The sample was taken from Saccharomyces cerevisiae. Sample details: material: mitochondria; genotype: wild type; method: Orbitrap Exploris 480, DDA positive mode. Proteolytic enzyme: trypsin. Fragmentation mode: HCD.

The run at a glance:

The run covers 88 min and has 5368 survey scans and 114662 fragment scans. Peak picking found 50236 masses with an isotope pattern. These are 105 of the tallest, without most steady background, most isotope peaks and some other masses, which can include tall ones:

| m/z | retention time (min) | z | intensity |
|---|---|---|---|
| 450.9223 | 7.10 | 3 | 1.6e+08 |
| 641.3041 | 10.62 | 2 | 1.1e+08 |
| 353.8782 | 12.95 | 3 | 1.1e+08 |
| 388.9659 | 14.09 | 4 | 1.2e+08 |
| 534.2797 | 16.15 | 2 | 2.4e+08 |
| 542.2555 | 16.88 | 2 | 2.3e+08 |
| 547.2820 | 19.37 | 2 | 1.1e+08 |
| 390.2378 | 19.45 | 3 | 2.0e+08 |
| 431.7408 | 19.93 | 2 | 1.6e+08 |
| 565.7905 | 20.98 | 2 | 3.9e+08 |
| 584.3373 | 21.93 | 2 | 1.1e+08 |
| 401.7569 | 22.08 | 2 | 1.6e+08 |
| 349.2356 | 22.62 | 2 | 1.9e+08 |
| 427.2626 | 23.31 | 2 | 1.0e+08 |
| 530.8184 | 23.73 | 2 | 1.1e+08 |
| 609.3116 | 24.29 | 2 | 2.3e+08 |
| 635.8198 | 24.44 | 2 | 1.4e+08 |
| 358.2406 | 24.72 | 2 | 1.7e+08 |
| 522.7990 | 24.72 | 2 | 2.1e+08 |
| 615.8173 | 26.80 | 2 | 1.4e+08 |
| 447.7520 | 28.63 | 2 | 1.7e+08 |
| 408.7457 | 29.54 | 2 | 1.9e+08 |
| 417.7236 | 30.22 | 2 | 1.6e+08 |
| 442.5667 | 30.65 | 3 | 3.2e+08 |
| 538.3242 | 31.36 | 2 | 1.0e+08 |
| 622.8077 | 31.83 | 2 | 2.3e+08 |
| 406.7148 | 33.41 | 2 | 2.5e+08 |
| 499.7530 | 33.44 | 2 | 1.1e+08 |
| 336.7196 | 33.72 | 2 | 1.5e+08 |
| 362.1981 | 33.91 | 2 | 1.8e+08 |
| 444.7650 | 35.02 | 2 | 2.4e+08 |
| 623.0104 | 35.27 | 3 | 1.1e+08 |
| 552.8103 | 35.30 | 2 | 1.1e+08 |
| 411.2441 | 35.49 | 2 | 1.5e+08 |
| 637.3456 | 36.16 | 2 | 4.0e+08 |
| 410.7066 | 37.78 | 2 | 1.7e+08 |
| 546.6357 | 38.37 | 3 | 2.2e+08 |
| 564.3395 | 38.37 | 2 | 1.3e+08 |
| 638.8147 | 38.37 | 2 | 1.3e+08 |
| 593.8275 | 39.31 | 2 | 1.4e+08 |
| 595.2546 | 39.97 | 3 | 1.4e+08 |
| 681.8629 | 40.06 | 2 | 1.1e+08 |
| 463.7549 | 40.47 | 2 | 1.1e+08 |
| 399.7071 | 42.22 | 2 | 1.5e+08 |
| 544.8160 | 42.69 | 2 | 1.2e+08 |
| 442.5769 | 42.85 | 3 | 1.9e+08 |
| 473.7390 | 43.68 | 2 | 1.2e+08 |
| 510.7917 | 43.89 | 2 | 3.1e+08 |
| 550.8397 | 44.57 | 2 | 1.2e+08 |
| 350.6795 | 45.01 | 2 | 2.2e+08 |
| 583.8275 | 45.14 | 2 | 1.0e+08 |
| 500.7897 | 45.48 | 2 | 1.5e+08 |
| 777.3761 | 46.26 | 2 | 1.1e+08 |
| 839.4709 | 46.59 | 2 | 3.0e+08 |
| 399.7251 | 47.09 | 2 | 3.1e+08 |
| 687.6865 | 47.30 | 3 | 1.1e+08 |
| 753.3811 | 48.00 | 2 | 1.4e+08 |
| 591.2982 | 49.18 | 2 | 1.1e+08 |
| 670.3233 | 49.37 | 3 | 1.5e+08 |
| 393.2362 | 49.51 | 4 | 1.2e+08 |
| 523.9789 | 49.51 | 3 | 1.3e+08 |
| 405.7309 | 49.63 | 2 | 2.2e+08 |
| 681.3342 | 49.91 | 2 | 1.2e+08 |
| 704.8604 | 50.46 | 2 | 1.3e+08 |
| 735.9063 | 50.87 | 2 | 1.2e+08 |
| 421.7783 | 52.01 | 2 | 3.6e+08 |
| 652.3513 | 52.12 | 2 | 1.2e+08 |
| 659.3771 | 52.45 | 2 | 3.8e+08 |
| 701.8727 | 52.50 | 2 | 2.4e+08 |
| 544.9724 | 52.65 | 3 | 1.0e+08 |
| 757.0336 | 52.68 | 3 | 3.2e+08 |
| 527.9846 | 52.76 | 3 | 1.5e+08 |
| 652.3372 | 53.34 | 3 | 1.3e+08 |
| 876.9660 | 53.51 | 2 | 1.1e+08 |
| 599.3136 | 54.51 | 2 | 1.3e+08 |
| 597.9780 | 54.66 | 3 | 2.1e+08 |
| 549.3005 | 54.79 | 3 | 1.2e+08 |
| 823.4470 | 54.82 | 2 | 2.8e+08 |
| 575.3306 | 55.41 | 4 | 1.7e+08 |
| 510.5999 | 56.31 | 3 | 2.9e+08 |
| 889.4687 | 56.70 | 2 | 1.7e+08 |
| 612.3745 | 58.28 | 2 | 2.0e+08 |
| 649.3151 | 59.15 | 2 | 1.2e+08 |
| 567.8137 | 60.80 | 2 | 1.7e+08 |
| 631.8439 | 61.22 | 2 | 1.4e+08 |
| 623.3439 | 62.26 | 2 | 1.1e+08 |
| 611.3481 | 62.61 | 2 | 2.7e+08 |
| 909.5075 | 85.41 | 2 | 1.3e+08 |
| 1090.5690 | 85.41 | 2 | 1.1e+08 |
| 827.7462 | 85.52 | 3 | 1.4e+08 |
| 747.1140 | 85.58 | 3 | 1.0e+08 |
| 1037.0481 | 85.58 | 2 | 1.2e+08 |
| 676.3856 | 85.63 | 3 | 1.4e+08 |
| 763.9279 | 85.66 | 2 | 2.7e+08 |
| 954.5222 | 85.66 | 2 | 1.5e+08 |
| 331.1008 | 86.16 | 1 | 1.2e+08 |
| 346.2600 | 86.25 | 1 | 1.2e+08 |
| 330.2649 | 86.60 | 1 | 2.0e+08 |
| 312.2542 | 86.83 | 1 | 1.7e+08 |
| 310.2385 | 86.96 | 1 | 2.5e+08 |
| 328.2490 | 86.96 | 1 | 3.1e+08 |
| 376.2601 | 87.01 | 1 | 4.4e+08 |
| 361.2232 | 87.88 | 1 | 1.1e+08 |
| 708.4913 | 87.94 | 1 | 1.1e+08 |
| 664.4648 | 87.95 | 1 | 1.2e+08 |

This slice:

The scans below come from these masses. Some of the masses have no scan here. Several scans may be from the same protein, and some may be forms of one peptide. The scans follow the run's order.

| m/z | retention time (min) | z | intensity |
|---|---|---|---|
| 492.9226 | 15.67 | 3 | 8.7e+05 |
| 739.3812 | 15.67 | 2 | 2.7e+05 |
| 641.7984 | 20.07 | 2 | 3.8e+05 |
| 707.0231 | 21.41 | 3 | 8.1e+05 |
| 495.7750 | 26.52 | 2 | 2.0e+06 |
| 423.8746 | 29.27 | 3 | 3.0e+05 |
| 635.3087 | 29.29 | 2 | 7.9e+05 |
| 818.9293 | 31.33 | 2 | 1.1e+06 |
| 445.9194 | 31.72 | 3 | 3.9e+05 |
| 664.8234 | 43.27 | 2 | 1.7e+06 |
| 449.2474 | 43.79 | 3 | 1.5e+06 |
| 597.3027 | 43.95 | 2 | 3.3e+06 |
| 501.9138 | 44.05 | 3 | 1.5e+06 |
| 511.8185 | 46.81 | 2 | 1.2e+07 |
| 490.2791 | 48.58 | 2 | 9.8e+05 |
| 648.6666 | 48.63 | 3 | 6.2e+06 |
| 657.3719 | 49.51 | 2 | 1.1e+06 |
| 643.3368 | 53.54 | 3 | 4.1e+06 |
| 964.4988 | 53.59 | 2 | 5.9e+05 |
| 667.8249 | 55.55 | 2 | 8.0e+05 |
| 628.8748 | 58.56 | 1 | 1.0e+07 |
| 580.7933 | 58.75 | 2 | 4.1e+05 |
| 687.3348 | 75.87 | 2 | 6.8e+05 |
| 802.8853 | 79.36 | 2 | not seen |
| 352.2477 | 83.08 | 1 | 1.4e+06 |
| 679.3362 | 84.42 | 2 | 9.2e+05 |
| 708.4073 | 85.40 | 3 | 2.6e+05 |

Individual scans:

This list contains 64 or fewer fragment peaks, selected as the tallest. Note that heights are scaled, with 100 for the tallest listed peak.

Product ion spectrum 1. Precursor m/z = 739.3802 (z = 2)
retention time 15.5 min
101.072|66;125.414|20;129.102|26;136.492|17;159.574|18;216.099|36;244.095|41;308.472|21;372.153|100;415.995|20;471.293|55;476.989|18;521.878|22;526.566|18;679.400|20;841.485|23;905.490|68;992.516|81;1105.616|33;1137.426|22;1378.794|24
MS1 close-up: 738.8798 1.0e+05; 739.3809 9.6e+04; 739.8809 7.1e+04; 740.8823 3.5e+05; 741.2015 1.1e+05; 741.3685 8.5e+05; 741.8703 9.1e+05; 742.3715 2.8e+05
Candidates:
1) NEQISPEAHPNLK isolated at M+1 (very strong, 99%)
From: Glycerol kinase (GUT1, P32190)
Fragment annotation:
471.293	y4
679.400	y6
905.490	y8
992.516	y9
1105.616	y10
244.095	b2
372.153	b3
129.102	y1-H2O
216.099	a2
101.072	imm. Q

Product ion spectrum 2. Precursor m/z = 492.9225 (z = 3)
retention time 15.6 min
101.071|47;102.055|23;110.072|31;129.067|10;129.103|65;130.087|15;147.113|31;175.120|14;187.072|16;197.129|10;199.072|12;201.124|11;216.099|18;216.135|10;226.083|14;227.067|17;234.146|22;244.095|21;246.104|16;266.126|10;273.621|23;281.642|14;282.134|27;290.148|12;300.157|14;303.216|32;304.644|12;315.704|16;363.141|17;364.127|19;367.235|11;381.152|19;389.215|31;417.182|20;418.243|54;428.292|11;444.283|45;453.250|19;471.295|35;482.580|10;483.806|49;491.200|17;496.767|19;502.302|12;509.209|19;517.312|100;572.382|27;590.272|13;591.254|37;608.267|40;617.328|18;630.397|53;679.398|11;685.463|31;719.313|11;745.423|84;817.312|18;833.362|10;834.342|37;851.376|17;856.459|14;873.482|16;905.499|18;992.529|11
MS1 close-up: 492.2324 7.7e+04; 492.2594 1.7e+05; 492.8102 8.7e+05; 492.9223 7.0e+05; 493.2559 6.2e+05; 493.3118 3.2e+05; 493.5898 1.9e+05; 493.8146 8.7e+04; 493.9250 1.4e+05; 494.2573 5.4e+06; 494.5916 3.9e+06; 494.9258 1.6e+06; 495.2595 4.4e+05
Candidates:
1) NEQISPEAHPNLK (very strong, 99%)
From: Glycerol kinase (GUT1, P32190)
Fragment annotation:
147.113	y1
471.295	y4
679.398	y6
905.499	y8
453.250	y8++
992.529	y9
496.767	y9++
617.328	y11++
244.095	b2
129.103	y1-H2O
130.087	y1-NH3
226.083	b2-H2O
227.067	b2-NH3
851.376	b8-H2O
216.099	a2
101.071	imm. Q
102.055	imm. E
110.072	imm. H

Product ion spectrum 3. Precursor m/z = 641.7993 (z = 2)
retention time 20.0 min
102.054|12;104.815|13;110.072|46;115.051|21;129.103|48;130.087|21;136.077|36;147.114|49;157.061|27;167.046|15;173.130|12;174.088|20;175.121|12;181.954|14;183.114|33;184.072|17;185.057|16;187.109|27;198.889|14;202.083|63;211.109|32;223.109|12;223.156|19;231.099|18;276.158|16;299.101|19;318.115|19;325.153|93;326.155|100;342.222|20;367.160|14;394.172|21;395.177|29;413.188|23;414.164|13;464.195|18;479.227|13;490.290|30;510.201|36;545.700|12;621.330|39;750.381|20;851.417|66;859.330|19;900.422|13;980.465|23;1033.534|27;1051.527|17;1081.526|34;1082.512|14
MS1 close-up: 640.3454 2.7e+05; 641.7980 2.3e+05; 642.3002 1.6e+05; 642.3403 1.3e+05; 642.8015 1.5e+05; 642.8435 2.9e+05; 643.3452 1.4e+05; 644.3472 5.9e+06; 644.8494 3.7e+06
Candidates:
1) SNTETEMTLEK (very strong, 99%)
From: tRNA-splicing endonuclease subunit SEN2 (SEN2, P16658)
Fragment annotation:
147.114	y1
276.158	y2
490.290	y4
621.330	y5
750.381	y6
851.417	y7
980.465	y8
202.083	b2
129.103	y1-H2O
130.087	y1-NH3
184.072	b2-H2O
185.057	b2-NH3
414.164	b4-H2O
174.088	a2
102.054	imm. E

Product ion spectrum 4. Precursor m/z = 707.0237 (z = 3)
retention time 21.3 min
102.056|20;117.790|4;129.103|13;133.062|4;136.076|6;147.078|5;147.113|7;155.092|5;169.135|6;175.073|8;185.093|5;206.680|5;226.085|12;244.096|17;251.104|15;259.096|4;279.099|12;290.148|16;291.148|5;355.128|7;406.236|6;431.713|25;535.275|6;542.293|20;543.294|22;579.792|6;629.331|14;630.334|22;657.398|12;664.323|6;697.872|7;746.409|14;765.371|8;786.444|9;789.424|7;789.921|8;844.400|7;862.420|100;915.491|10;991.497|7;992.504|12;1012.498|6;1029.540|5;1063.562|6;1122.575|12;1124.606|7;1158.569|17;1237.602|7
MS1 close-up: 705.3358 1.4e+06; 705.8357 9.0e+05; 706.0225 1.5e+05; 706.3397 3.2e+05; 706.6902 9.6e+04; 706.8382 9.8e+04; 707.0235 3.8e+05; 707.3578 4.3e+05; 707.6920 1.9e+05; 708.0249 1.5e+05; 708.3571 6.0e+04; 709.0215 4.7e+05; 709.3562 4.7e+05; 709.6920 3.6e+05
Candidates:
1) KNLTTVEENEVPTEEGTTK (very strong, 99%)
From: Iron-sulfur cluster assembly factor IBA57, mitochondrial (IBA57, P47158)
Fragment annotation:
147.113	y1
406.236	y4
535.275	y5
664.323	y6
765.371	y7
862.420	y8
431.713	y8++
657.398	b6
786.444	b7
915.491	b8
1029.540	b9
1158.569	b10
579.792	b10++
629.331	b11++
129.103	y1-H2O
844.400	y8-H2O
1012.498	b9-NH3
226.085	internal-EN-H2O
244.096	internal-EN
259.096	internal-EE
102.056	imm. E

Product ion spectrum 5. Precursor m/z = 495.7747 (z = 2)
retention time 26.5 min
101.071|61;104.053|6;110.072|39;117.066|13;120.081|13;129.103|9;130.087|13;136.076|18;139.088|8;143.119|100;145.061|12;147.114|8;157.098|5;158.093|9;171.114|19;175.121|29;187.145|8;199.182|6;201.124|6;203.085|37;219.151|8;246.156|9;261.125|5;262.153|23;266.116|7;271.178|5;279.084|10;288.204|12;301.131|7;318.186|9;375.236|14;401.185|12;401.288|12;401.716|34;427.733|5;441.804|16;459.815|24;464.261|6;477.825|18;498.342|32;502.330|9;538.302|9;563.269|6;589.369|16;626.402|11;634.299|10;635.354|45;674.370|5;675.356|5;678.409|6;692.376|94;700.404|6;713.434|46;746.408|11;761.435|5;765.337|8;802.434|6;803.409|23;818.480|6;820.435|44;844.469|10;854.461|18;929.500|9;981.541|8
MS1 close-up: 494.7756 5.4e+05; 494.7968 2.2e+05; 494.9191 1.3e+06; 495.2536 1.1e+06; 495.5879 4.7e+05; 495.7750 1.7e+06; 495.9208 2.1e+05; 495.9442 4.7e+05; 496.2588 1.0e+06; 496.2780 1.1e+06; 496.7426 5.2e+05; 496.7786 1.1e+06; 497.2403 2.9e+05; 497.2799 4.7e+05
Candidates:
1) GIQGPYISR (very strong, 99%)
From: Iron-sulfur cluster assembly factor IBA57, mitochondrial (IBA57, P47158)
Fragment annotation:
175.121	y1
262.153	y2
375.236	y3
538.302	y4
635.354	y5
692.376	y6
820.435	y7
171.114	b2
158.093	y1-NH3
674.370	y6-H2O
803.409	y7-NH3
401.716	y7-H2O++
143.119	a2
271.178	a3
201.124	internal-IS
261.125	internal-PY
101.071	imm. Q
136.076	imm. Y
Likely co-fragmented peptide: SGGYHYTQSTLLR (3+), giving b2 145.061, y2 288.204, y3 401.288, y5 589.369, y7 818.480, y8 981.541

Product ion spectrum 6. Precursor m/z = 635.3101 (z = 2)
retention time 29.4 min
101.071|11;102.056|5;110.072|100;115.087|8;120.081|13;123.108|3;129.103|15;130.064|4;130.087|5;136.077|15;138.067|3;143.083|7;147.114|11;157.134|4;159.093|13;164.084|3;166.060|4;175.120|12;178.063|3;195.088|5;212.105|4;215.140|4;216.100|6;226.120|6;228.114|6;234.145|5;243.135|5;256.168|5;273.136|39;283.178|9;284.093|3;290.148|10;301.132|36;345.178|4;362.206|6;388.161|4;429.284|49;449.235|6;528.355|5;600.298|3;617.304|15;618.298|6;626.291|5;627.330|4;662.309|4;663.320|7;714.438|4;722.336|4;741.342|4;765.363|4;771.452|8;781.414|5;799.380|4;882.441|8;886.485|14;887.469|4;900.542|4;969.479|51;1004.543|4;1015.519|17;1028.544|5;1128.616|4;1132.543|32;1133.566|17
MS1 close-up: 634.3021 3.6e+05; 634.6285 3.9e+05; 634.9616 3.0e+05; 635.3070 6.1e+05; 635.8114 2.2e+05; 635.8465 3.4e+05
Candidates:
1) HYSTFPQSFR (very strong, 99%)
From: Iron-sulfur cluster assembly factor IBA57, mitochondrial (IBA57, P47158)
Fragment annotation:
175.120	y1
781.414	y6
882.441	y7
969.479	y8
1132.543	y9
301.132	b2
388.161	b3
617.304	y5-NH3
273.136	a2
626.291	p-H2O++
216.100	internal-QS
226.120	internal-PQ
101.071	imm. Q
110.072	imm. H
120.081	imm. F
136.077	imm. Y

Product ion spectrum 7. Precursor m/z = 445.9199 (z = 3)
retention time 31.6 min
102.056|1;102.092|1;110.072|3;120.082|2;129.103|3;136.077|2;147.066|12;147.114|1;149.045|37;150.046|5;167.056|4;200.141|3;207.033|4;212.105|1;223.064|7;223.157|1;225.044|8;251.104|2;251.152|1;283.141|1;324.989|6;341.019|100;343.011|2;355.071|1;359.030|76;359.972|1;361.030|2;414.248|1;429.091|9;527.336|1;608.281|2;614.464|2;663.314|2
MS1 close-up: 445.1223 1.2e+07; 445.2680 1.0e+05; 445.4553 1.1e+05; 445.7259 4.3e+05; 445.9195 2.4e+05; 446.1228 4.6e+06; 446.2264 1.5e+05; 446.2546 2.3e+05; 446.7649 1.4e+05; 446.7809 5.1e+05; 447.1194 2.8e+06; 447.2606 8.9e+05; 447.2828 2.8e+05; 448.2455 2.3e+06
Candidates:
1) RGISLTEFEKR (weak, 60%)
2) another sequence or form (weak, 40%)
From: Uncharacterized protein YDL157C, mitochondrial (YDL157C, Q12082), if the peptide is right
Fragment annotation:
414.248	b4
527.336	b5
102.056	imm. E
120.082	imm. F

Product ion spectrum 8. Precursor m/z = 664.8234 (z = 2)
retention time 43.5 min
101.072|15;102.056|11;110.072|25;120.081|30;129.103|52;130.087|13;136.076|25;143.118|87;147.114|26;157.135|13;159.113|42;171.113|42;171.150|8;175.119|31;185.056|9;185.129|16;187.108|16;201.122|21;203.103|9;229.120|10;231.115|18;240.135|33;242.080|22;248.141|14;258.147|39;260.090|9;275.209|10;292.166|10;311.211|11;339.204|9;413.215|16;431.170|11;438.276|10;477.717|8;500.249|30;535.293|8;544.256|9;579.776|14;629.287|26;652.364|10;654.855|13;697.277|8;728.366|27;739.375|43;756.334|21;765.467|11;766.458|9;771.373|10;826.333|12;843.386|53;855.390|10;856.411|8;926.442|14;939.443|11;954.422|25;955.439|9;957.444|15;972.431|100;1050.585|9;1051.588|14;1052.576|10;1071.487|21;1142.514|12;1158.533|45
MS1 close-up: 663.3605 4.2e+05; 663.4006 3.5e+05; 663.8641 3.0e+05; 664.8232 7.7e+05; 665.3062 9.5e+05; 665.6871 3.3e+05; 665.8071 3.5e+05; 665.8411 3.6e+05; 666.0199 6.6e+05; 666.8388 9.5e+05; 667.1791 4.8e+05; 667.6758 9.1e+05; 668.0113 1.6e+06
Candidates:
1) GLSVEDVESHEK (very strong, 99%)
From: Peroxiredoxin PRX1, mitochondrial (PRX1, P34227)
Fragment annotation:
147.114	y1
413.215	y3
500.249	y4
629.287	y5
728.366	y6
843.386	y7
972.431	y8
1071.487	y9
1158.533	y10
579.776	y10++
171.113	b2
258.147	b3
129.103	y1-H2O
130.087	y1-NH3
954.422	y8-H2O
477.717	y8-H2O++
240.135	b3-H2O
339.204	b4-H2O
143.118	a2
159.113	internal-SV-CO
187.108	internal-SV
201.122	internal-LS
229.120	internal-VE
102.056	imm. E
110.072	imm. H

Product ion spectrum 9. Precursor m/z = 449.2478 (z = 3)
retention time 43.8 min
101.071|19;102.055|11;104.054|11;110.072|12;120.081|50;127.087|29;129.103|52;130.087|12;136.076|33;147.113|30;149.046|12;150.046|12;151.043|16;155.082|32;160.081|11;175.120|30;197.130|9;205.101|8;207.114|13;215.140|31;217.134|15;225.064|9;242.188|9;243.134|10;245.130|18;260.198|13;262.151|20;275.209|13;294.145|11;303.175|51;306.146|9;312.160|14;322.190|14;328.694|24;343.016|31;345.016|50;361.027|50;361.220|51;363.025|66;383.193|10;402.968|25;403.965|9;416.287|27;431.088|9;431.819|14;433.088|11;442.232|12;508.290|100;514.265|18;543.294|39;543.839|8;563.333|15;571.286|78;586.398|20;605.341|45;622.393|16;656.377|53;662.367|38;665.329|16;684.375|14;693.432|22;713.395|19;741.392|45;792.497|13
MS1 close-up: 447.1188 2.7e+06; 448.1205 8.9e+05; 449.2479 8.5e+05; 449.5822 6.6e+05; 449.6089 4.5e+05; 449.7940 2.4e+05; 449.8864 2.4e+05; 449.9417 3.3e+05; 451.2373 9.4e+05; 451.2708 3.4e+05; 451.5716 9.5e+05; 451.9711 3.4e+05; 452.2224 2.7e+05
Candidates:
1) ERLDGLGPFVSR (very strong, 99%)
From: 4-hydroxybenzoate polyprenyltransferase, mitochondrial (COQ2, P32378)
Fragment annotation:
175.120	y1
262.151	y2
361.220	y3
508.290	y4
605.341	y5
303.175	y5++
662.367	y6
514.265	b4
571.286	b5
684.375	b6
741.392	b7
102.055	a1
543.294	a5
656.377	a6
713.395	a7
120.081	imm. F
Likely co-fragmented peptide: LEQALVAYALKK (3+), giving y1 147.113, b2 243.134, y2 275.209, b4 442.232, y5 622.393, y6 693.432, y7 792.497

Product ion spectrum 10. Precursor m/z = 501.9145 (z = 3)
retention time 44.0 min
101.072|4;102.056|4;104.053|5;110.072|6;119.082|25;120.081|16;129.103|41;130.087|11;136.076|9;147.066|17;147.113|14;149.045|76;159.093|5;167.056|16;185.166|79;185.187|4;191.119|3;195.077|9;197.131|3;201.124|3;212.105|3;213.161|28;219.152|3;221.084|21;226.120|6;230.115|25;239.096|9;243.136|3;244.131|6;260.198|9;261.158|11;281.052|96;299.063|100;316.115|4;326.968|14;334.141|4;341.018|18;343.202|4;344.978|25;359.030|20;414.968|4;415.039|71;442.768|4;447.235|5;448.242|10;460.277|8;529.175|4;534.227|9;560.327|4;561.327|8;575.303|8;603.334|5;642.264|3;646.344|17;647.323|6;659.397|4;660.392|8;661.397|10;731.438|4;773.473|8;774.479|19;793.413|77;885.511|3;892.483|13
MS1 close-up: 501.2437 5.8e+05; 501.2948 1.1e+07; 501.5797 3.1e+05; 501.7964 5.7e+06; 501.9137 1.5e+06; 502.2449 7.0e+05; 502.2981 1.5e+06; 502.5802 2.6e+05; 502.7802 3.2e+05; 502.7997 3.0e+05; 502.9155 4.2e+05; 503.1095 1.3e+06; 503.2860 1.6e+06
Candidates:
1) M[+15.9949]HEDIMKDLLDK (strong, 85%)
2) MHEDIM[+15.9949]KDLLDK (very weak, 5%)
From: Large ribosomal subunit protein mL61 (MRP49, P32388)
Fragment annotation under the best match:
147.113	y1
603.334	y5
731.438	y6
529.175	b4
642.264	b5
129.103	y1-H2O
130.087	y1-NH3
244.131	y2-H2O
102.056	imm. E
104.053	imm. M
110.072	imm. H
Likely co-fragmented peptide: TQIVLWNK (2+), giving b2 230.115, y2 261.158, b3 343.202, y3 447.235, y4 560.327, y5 659.397

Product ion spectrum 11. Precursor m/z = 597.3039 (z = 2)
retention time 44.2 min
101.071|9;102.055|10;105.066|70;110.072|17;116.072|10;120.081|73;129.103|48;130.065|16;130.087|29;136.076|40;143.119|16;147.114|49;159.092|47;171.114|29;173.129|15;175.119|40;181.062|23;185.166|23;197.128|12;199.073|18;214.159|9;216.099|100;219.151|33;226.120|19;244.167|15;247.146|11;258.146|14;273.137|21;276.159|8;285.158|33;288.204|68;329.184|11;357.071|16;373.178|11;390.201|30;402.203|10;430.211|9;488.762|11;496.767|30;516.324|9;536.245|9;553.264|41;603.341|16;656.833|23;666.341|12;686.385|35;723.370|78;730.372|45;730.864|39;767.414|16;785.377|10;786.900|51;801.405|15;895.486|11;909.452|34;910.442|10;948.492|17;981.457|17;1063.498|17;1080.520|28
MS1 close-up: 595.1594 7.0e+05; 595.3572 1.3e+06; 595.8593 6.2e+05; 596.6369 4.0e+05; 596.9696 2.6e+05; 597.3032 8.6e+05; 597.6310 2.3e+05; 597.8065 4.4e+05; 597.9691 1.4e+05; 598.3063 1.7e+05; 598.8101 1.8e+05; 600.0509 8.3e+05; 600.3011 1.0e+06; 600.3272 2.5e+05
Candidates:
1) LGNWGLYNEK (very strong, 99%)
From: Iron-sulfur cluster assembly factor IBA57, mitochondrial (IBA57, P47158)
Fragment annotation:
147.114	y1
276.159	y2
390.201	y3
553.264	y4
723.370	y6
909.452	y7
1080.520	y9
171.114	b2
285.158	b3
129.103	y1-H2O
130.087	y1-NH3
258.146	y2-H2O
373.178	y3-NH3
536.245	y4-NH3
1063.498	y9-NH3
143.119	a2
102.055	imm. E
136.076	imm. Y
159.092	imm. W

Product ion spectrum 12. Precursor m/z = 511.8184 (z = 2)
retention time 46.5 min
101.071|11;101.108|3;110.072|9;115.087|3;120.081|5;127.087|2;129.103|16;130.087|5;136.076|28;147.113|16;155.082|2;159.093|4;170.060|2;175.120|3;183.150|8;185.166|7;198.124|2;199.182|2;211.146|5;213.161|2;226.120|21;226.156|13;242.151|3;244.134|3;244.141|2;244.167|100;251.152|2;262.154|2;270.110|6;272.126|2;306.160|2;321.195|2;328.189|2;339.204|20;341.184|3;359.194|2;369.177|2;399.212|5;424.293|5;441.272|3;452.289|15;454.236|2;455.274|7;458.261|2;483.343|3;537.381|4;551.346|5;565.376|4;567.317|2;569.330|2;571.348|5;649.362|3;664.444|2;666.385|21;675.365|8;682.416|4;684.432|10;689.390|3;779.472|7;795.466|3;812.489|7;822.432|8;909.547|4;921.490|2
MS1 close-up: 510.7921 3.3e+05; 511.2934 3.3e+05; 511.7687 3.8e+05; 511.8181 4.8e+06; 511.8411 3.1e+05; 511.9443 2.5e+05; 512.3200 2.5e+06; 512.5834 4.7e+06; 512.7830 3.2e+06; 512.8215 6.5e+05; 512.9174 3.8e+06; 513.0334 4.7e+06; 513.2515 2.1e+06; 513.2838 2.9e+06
Candidates:
1) LPQILVDPK (very strong, 99%)
From: Large ribosomal subunit protein mL61 (MRP49, P32388)
Fragment annotation:
147.113	y1
244.167	y2
359.194	y3
458.261	y4
571.348	y5
684.432	y6
812.489	y7
909.547	y8
455.274	y8++
211.146	b2
339.204	b3
452.289	b4
565.376	b5
664.444	b6
779.472	b7
129.103	y1-H2O
130.087	y1-NH3
226.156	y2-H2O
341.184	y3-H2O
795.466	y7-NH3
321.195	b3-H2O
183.150	a2
424.293	a4
537.381	a5
185.166	internal-LV-CO
198.124	internal-PQ-CO
213.161	internal-LV
226.120	internal-PQ
242.151	internal-QI
328.189	internal-LVD
441.272	internal-ILVD
666.385	internal-PQILVD
101.071	imm. Q
101.108	imm. K

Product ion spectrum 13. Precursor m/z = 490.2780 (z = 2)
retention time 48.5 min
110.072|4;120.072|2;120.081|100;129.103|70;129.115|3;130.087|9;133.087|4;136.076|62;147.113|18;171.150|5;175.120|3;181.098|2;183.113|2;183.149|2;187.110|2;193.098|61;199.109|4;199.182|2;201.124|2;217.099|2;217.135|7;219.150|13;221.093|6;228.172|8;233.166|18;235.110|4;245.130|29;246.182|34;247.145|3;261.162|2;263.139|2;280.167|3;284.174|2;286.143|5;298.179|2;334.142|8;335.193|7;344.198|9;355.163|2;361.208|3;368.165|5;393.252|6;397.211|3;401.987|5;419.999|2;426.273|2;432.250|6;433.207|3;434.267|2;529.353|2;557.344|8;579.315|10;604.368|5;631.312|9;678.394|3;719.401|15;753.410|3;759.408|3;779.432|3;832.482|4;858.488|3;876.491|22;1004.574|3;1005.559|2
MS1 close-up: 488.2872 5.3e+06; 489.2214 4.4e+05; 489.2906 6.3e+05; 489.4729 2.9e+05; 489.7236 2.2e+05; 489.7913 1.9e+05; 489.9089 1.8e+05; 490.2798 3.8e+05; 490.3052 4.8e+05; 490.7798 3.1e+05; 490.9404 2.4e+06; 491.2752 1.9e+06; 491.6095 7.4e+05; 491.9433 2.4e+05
Candidates:
1) FLN[+0.9840]GLVTSK (strong, 95%)
From: Iron-sulfur cluster assembly factor IBA57, mitochondrial (IBA57, P47158)
Fragment annotation:
147.113	y1
335.193	y3
434.267	y4
604.368	y6
719.401	y7
832.482	y8
261.162	b2
433.207	b4
129.103	y1-H2O
130.087	y1-NH3
233.166	a2
286.143	internal-LN[+0.9840]G
120.081	imm. F

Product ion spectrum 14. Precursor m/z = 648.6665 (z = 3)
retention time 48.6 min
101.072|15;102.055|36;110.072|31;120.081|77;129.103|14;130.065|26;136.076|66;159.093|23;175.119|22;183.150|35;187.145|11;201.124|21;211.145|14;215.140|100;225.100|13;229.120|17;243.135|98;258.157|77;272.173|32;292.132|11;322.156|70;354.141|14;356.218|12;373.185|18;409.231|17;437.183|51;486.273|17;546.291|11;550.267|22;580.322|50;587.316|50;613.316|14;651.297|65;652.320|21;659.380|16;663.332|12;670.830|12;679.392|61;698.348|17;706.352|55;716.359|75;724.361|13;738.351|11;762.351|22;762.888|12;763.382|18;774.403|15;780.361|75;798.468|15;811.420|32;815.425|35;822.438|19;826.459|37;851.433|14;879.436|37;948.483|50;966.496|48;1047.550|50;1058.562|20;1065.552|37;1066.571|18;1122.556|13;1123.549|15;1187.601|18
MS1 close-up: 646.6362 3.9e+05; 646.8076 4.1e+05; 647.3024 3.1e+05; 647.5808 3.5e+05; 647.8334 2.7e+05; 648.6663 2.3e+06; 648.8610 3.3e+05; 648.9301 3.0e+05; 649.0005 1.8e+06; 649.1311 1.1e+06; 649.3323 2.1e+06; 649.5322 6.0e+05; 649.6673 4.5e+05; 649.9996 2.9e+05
Candidates:
1) LEILSHEGSVVETIDM[+15.9949]R (very strong, 99%)
From: Large ribosomal subunit protein mL61 (MRP49, P32388)
Fragment annotation:
175.119	y1
322.156	y2
437.183	y3
550.267	y4
780.361	y6
879.436	y7
1122.556	y10
738.351	y13++
851.433	y15++
243.135	b2
356.218	b3
822.438	b7
966.496	b9
1065.552	b10
258.157	y2-CH4SO
373.185	y3-CH4SO
486.273	y4-CH4SO
587.316	y5-CH4SO
716.359	y6-CH4SO
762.351	y6-H2O
815.425	y7-CH4SO
1187.601	y11-CH4SO
706.352	y13-CH4SO++
948.483	b9-H2O
1047.550	b10-H2O
215.140	a2
354.141	internal-SHE
102.055	imm. E
110.072	imm. H

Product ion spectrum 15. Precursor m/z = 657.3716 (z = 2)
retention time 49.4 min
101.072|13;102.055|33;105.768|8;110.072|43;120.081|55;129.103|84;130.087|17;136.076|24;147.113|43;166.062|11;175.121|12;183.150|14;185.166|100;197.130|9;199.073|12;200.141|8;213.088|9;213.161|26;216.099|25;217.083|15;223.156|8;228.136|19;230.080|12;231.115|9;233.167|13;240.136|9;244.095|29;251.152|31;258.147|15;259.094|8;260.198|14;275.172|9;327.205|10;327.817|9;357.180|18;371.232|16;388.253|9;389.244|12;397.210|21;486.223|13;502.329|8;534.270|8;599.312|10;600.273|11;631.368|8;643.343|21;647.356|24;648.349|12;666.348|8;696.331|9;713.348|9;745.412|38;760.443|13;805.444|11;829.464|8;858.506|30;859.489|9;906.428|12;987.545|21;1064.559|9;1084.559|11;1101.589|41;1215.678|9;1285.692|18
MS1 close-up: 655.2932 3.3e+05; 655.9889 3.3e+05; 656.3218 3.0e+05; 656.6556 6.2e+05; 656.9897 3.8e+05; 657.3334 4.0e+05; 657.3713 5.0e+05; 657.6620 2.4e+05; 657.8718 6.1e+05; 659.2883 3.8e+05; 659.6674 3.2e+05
Candidates:
1) VLNEINEIELK (very strong, 99%)
From: MIOREX complex component 4 (MRX4, Q12467)
Fragment annotation:
147.113	y1
260.198	y2
389.244	y3
502.329	y4
631.368	y5
745.412	y6
858.506	y7
987.545	y8
1101.589	y9
213.161	b2
327.205	b3
129.103	y1-H2O
130.087	y1-NH3
371.232	y3-H2O
1084.559	y9-NH3
666.348	b6-NH3
185.166	a2
357.180	internal-LNE
486.223	internal-EINE
102.055	imm. E

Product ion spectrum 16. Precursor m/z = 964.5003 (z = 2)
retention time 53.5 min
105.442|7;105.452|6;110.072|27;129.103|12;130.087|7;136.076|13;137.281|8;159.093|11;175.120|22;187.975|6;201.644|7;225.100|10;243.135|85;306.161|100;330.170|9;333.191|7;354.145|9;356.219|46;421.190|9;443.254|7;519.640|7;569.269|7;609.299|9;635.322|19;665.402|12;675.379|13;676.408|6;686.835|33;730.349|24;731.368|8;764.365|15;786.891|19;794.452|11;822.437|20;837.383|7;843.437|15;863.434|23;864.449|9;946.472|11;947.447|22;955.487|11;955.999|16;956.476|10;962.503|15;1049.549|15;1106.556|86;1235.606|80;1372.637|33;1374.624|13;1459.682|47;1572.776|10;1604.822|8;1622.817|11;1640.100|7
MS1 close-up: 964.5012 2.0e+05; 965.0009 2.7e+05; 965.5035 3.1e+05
Relative to scan 14, the neutral mass is about 15.99 Da lighter. The peaks in common include scan 14's b2, b3, b7 and y1. Shifted by that mass: scan 14's y2 to 306.161, y3 to 421.190, y6 to 764.365, y7 to 863.434, y10 to 1106.556.
Candidates:
1) LEILSHEGSVVETIDMR (very strong, 99%)
From: Large ribosomal subunit protein mL61 (MRP49, P32388)
Fragment annotation:
175.120	y1
306.161	y2
421.190	y3
635.322	y5
764.365	y6
863.434	y7
962.503	y8
1106.556	y10
1235.606	y11
686.835	y12++
1459.682	y13
730.349	y13++
1572.776	y14
786.891	y14++
843.437	y15++
243.135	b2
356.219	b3
822.437	b7
609.299	y11-H2O++
675.379	b6-H2O
1604.822	b15-H2O
955.487	p-H2O++
225.100	internal-SH
330.170	internal-VET
354.145	internal-SHE
443.254	internal-EILS
110.072	imm. H

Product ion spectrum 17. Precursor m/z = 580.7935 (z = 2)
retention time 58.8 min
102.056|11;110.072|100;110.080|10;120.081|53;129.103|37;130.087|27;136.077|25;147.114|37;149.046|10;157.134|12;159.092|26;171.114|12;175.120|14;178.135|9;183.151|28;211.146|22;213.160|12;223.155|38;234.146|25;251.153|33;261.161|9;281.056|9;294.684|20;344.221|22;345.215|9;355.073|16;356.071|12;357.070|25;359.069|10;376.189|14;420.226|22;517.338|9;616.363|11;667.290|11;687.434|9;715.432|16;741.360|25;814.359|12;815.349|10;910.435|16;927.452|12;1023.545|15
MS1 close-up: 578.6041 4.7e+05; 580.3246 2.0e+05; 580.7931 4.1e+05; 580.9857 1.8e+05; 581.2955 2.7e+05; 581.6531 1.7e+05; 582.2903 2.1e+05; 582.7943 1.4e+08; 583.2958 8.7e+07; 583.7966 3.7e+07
Candidates:
1) HLDFLDWSK (very strong, 98%)
From: Intron-encoded DNA endonuclease aI3 (AI3, P03877)
Fragment annotation:
147.114	y1
234.146	y2
420.226	y3
910.435	y7
251.153	b2
741.360	b6
129.103	y1-H2O
130.087	y1-NH3
223.155	a2
261.161	internal-FL
376.189	internal-LDF
110.072	imm. H
120.081	imm. F
159.092	imm. W

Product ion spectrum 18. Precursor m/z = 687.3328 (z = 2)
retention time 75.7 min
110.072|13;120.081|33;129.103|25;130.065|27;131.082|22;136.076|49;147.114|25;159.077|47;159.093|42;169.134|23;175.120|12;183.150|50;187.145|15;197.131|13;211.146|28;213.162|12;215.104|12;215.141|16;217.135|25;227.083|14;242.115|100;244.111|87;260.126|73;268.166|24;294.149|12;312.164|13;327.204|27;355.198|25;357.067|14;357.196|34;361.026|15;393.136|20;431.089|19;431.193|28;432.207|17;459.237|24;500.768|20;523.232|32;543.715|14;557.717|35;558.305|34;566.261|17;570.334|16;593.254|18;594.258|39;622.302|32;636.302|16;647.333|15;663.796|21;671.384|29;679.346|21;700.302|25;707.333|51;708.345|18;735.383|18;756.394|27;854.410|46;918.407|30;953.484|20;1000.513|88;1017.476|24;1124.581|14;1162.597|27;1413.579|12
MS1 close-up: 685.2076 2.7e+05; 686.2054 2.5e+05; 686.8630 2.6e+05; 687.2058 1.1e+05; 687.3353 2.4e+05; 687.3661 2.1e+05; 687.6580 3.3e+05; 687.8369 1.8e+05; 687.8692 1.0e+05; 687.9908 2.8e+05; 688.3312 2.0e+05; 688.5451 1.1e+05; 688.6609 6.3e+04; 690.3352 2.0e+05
Candidates:
1) WGLVFAGFSDM[+15.9949]K (very strong, 99%)
From: Mitochondrial pyruvate carrier 2 (MPC2, P38857)
Fragment annotation:
147.114	y1
294.149	y2
700.302	y6
918.407	y8
1017.476	y9
244.111	b2
357.196	b3
129.103	y1-H2O
636.302	y6-CH4SO
854.410	y8-CH4SO
953.484	y9-CH4SO
120.081	imm. F
159.093	imm. W

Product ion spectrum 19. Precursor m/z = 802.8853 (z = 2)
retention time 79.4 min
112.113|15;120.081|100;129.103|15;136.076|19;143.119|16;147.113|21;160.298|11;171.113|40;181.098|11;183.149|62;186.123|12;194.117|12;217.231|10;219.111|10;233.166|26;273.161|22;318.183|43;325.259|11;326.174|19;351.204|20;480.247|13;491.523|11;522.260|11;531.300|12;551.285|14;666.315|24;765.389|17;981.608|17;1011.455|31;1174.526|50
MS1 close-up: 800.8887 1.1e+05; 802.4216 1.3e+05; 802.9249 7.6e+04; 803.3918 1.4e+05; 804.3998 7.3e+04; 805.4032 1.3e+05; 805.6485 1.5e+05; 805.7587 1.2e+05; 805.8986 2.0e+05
Candidates:
1) VAFLYDMVDAEGFK (strong, 90%)
From: Peroxiredoxin PRX1, mitochondrial (PRX1, P34227)
Fragment annotation:
147.113	y1
351.204	y3
480.247	y4
551.285	y5
666.315	y6
765.389	y7
1011.455	y9
1174.526	y10
171.113	b2
318.183	b3
129.103	y1-H2O
143.119	a2
120.081	imm. F
136.076	imm. Y

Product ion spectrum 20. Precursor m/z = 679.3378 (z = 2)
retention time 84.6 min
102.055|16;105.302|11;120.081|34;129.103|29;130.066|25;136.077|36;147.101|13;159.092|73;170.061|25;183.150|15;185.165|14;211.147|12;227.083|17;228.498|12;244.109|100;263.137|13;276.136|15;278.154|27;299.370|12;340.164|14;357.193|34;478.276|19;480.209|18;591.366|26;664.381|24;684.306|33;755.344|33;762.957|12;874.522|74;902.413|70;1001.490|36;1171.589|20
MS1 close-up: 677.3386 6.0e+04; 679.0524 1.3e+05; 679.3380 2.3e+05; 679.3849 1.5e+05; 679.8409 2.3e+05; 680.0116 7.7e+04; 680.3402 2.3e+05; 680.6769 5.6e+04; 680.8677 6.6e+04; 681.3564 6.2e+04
Compared with scan 18, the neutral mass is about 15.99 Da lighter. Shared peaks include that scan's b2 and b3. Shifted by that mass: that scan's y2 to 278.154, y6 to 684.306, y8 to 902.413, y9 to 1001.490.
Candidates:
1) WGLVFAGFSDMK (very strong, 99%)
From: Mitochondrial pyruvate carrier 2 (MPC2, P38857)
Fragment annotation:
278.154	y2
480.209	y4
684.306	y6
755.344	y7
902.413	y8
1001.490	y9
1171.589	y11
244.109	b2
357.193	b3
129.103	y1-H2O
276.136	internal-FAG
120.081	imm. F
159.092	imm. W

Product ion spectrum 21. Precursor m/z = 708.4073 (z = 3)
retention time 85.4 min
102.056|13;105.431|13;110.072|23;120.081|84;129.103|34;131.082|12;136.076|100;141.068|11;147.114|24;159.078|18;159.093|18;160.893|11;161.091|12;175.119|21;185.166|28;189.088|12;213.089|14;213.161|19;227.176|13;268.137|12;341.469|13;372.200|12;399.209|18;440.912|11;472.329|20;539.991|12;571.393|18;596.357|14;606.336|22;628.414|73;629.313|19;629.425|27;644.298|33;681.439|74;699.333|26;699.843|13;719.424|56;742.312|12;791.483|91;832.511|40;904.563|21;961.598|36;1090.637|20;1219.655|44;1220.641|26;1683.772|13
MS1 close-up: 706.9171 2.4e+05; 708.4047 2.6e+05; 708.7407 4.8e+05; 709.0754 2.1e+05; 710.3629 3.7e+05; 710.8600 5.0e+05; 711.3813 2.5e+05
Candidates:
1) [-17.0265]-QRPAGLLISNEGLYGVALLR (very strong, 99%)
From: Iron-sulfur cluster assembly factor IBA57, mitochondrial (IBA57, P47158)
Fragment annotation:
175.119	y1
472.329	y4
571.393	y5
628.414	y6
791.483	y7
904.563	y8
961.598	y9
1090.637	y10
268.137	b2
606.336	b6
719.424	b7
832.511	b8
1219.655	b12
227.176	internal-LL
102.056	imm. E
136.076	imm. Y

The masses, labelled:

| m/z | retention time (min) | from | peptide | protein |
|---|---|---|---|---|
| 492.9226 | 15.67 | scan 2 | NEQISPEAHPNLK | GUT1 |
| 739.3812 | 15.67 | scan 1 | NEQISPEAHPNLK isolated at M+1 | GUT1 |
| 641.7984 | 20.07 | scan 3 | SNTETEMTLEK | SEN2 |
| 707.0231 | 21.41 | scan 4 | KNLTTVEENEVPTEEGTTK | IBA57 |
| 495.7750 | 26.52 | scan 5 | GIQGPYISR | IBA57 |
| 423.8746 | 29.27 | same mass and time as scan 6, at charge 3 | HYSTFPQSFR | IBA57 |
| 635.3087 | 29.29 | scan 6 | HYSTFPQSFR | IBA57 |
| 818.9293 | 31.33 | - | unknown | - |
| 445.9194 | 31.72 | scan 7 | RGISLTEFEKR (uncertain) | YDL157C, if the peptide is right |
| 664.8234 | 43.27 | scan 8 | GLSVEDVESHEK | PRX1 |
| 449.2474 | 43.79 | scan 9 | ERLDGLGPFVSR | COQ2 |
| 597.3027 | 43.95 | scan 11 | LGNWGLYNEK | IBA57 |
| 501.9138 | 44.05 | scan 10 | M[+15.9949]HEDIMKDLLDK (site uncertain) | MRP49 |
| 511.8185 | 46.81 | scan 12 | LPQILVDPK | MRP49 |
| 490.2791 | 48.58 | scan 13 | FLN[+0.9840]GLVTSK | IBA57 |
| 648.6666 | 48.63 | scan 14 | LEILSHEGSVVETIDM[+15.9949]R | MRP49 |
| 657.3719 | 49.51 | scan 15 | VLNEINEIELK | MRX4 |
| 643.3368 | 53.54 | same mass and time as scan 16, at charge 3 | LEILSHEGSVVETIDMR | MRP49 |
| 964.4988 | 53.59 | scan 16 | LEILSHEGSVVETIDMR | MRP49 |
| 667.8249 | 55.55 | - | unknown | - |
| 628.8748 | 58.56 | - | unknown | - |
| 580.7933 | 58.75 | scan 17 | HLDFLDWSK | AI3 |
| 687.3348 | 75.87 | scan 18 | WGLVFAGFSDM[+15.9949]K | MPC2 |
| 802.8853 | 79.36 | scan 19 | VAFLYDMVDAEGFK | PRX1 |
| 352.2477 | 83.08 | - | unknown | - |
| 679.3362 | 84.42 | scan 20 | WGLVFAGFSDMK | MPC2 |
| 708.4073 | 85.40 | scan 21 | [-17.0265]-QRPAGLLISNEGLYGVALLR | IBA57 |

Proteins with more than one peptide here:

- Scans 4, 5, 6, 11, 13 and 21: 6 peptides of Iron-sulfur cluster assembly factor IBA57, mitochondrial (IBA57, P47158). These scans cover residues 66-74, 82-100, 114-132, 274-283 and 431-450 of its 497 residues.
- Scans 8 and 19: 2 peptides of Peroxiredoxin PRX1, mitochondrial (PRX1, P34227). These scans cover residues 114-125 and 151-164 of its 261 residues.
- Scans 10, 12, 14 and 16: 3 peptides of Large ribosomal subunit protein mL61 (MRP49, P32388). These scans cover residues 20-28, 86-102 and 105-116 of its 137 residues.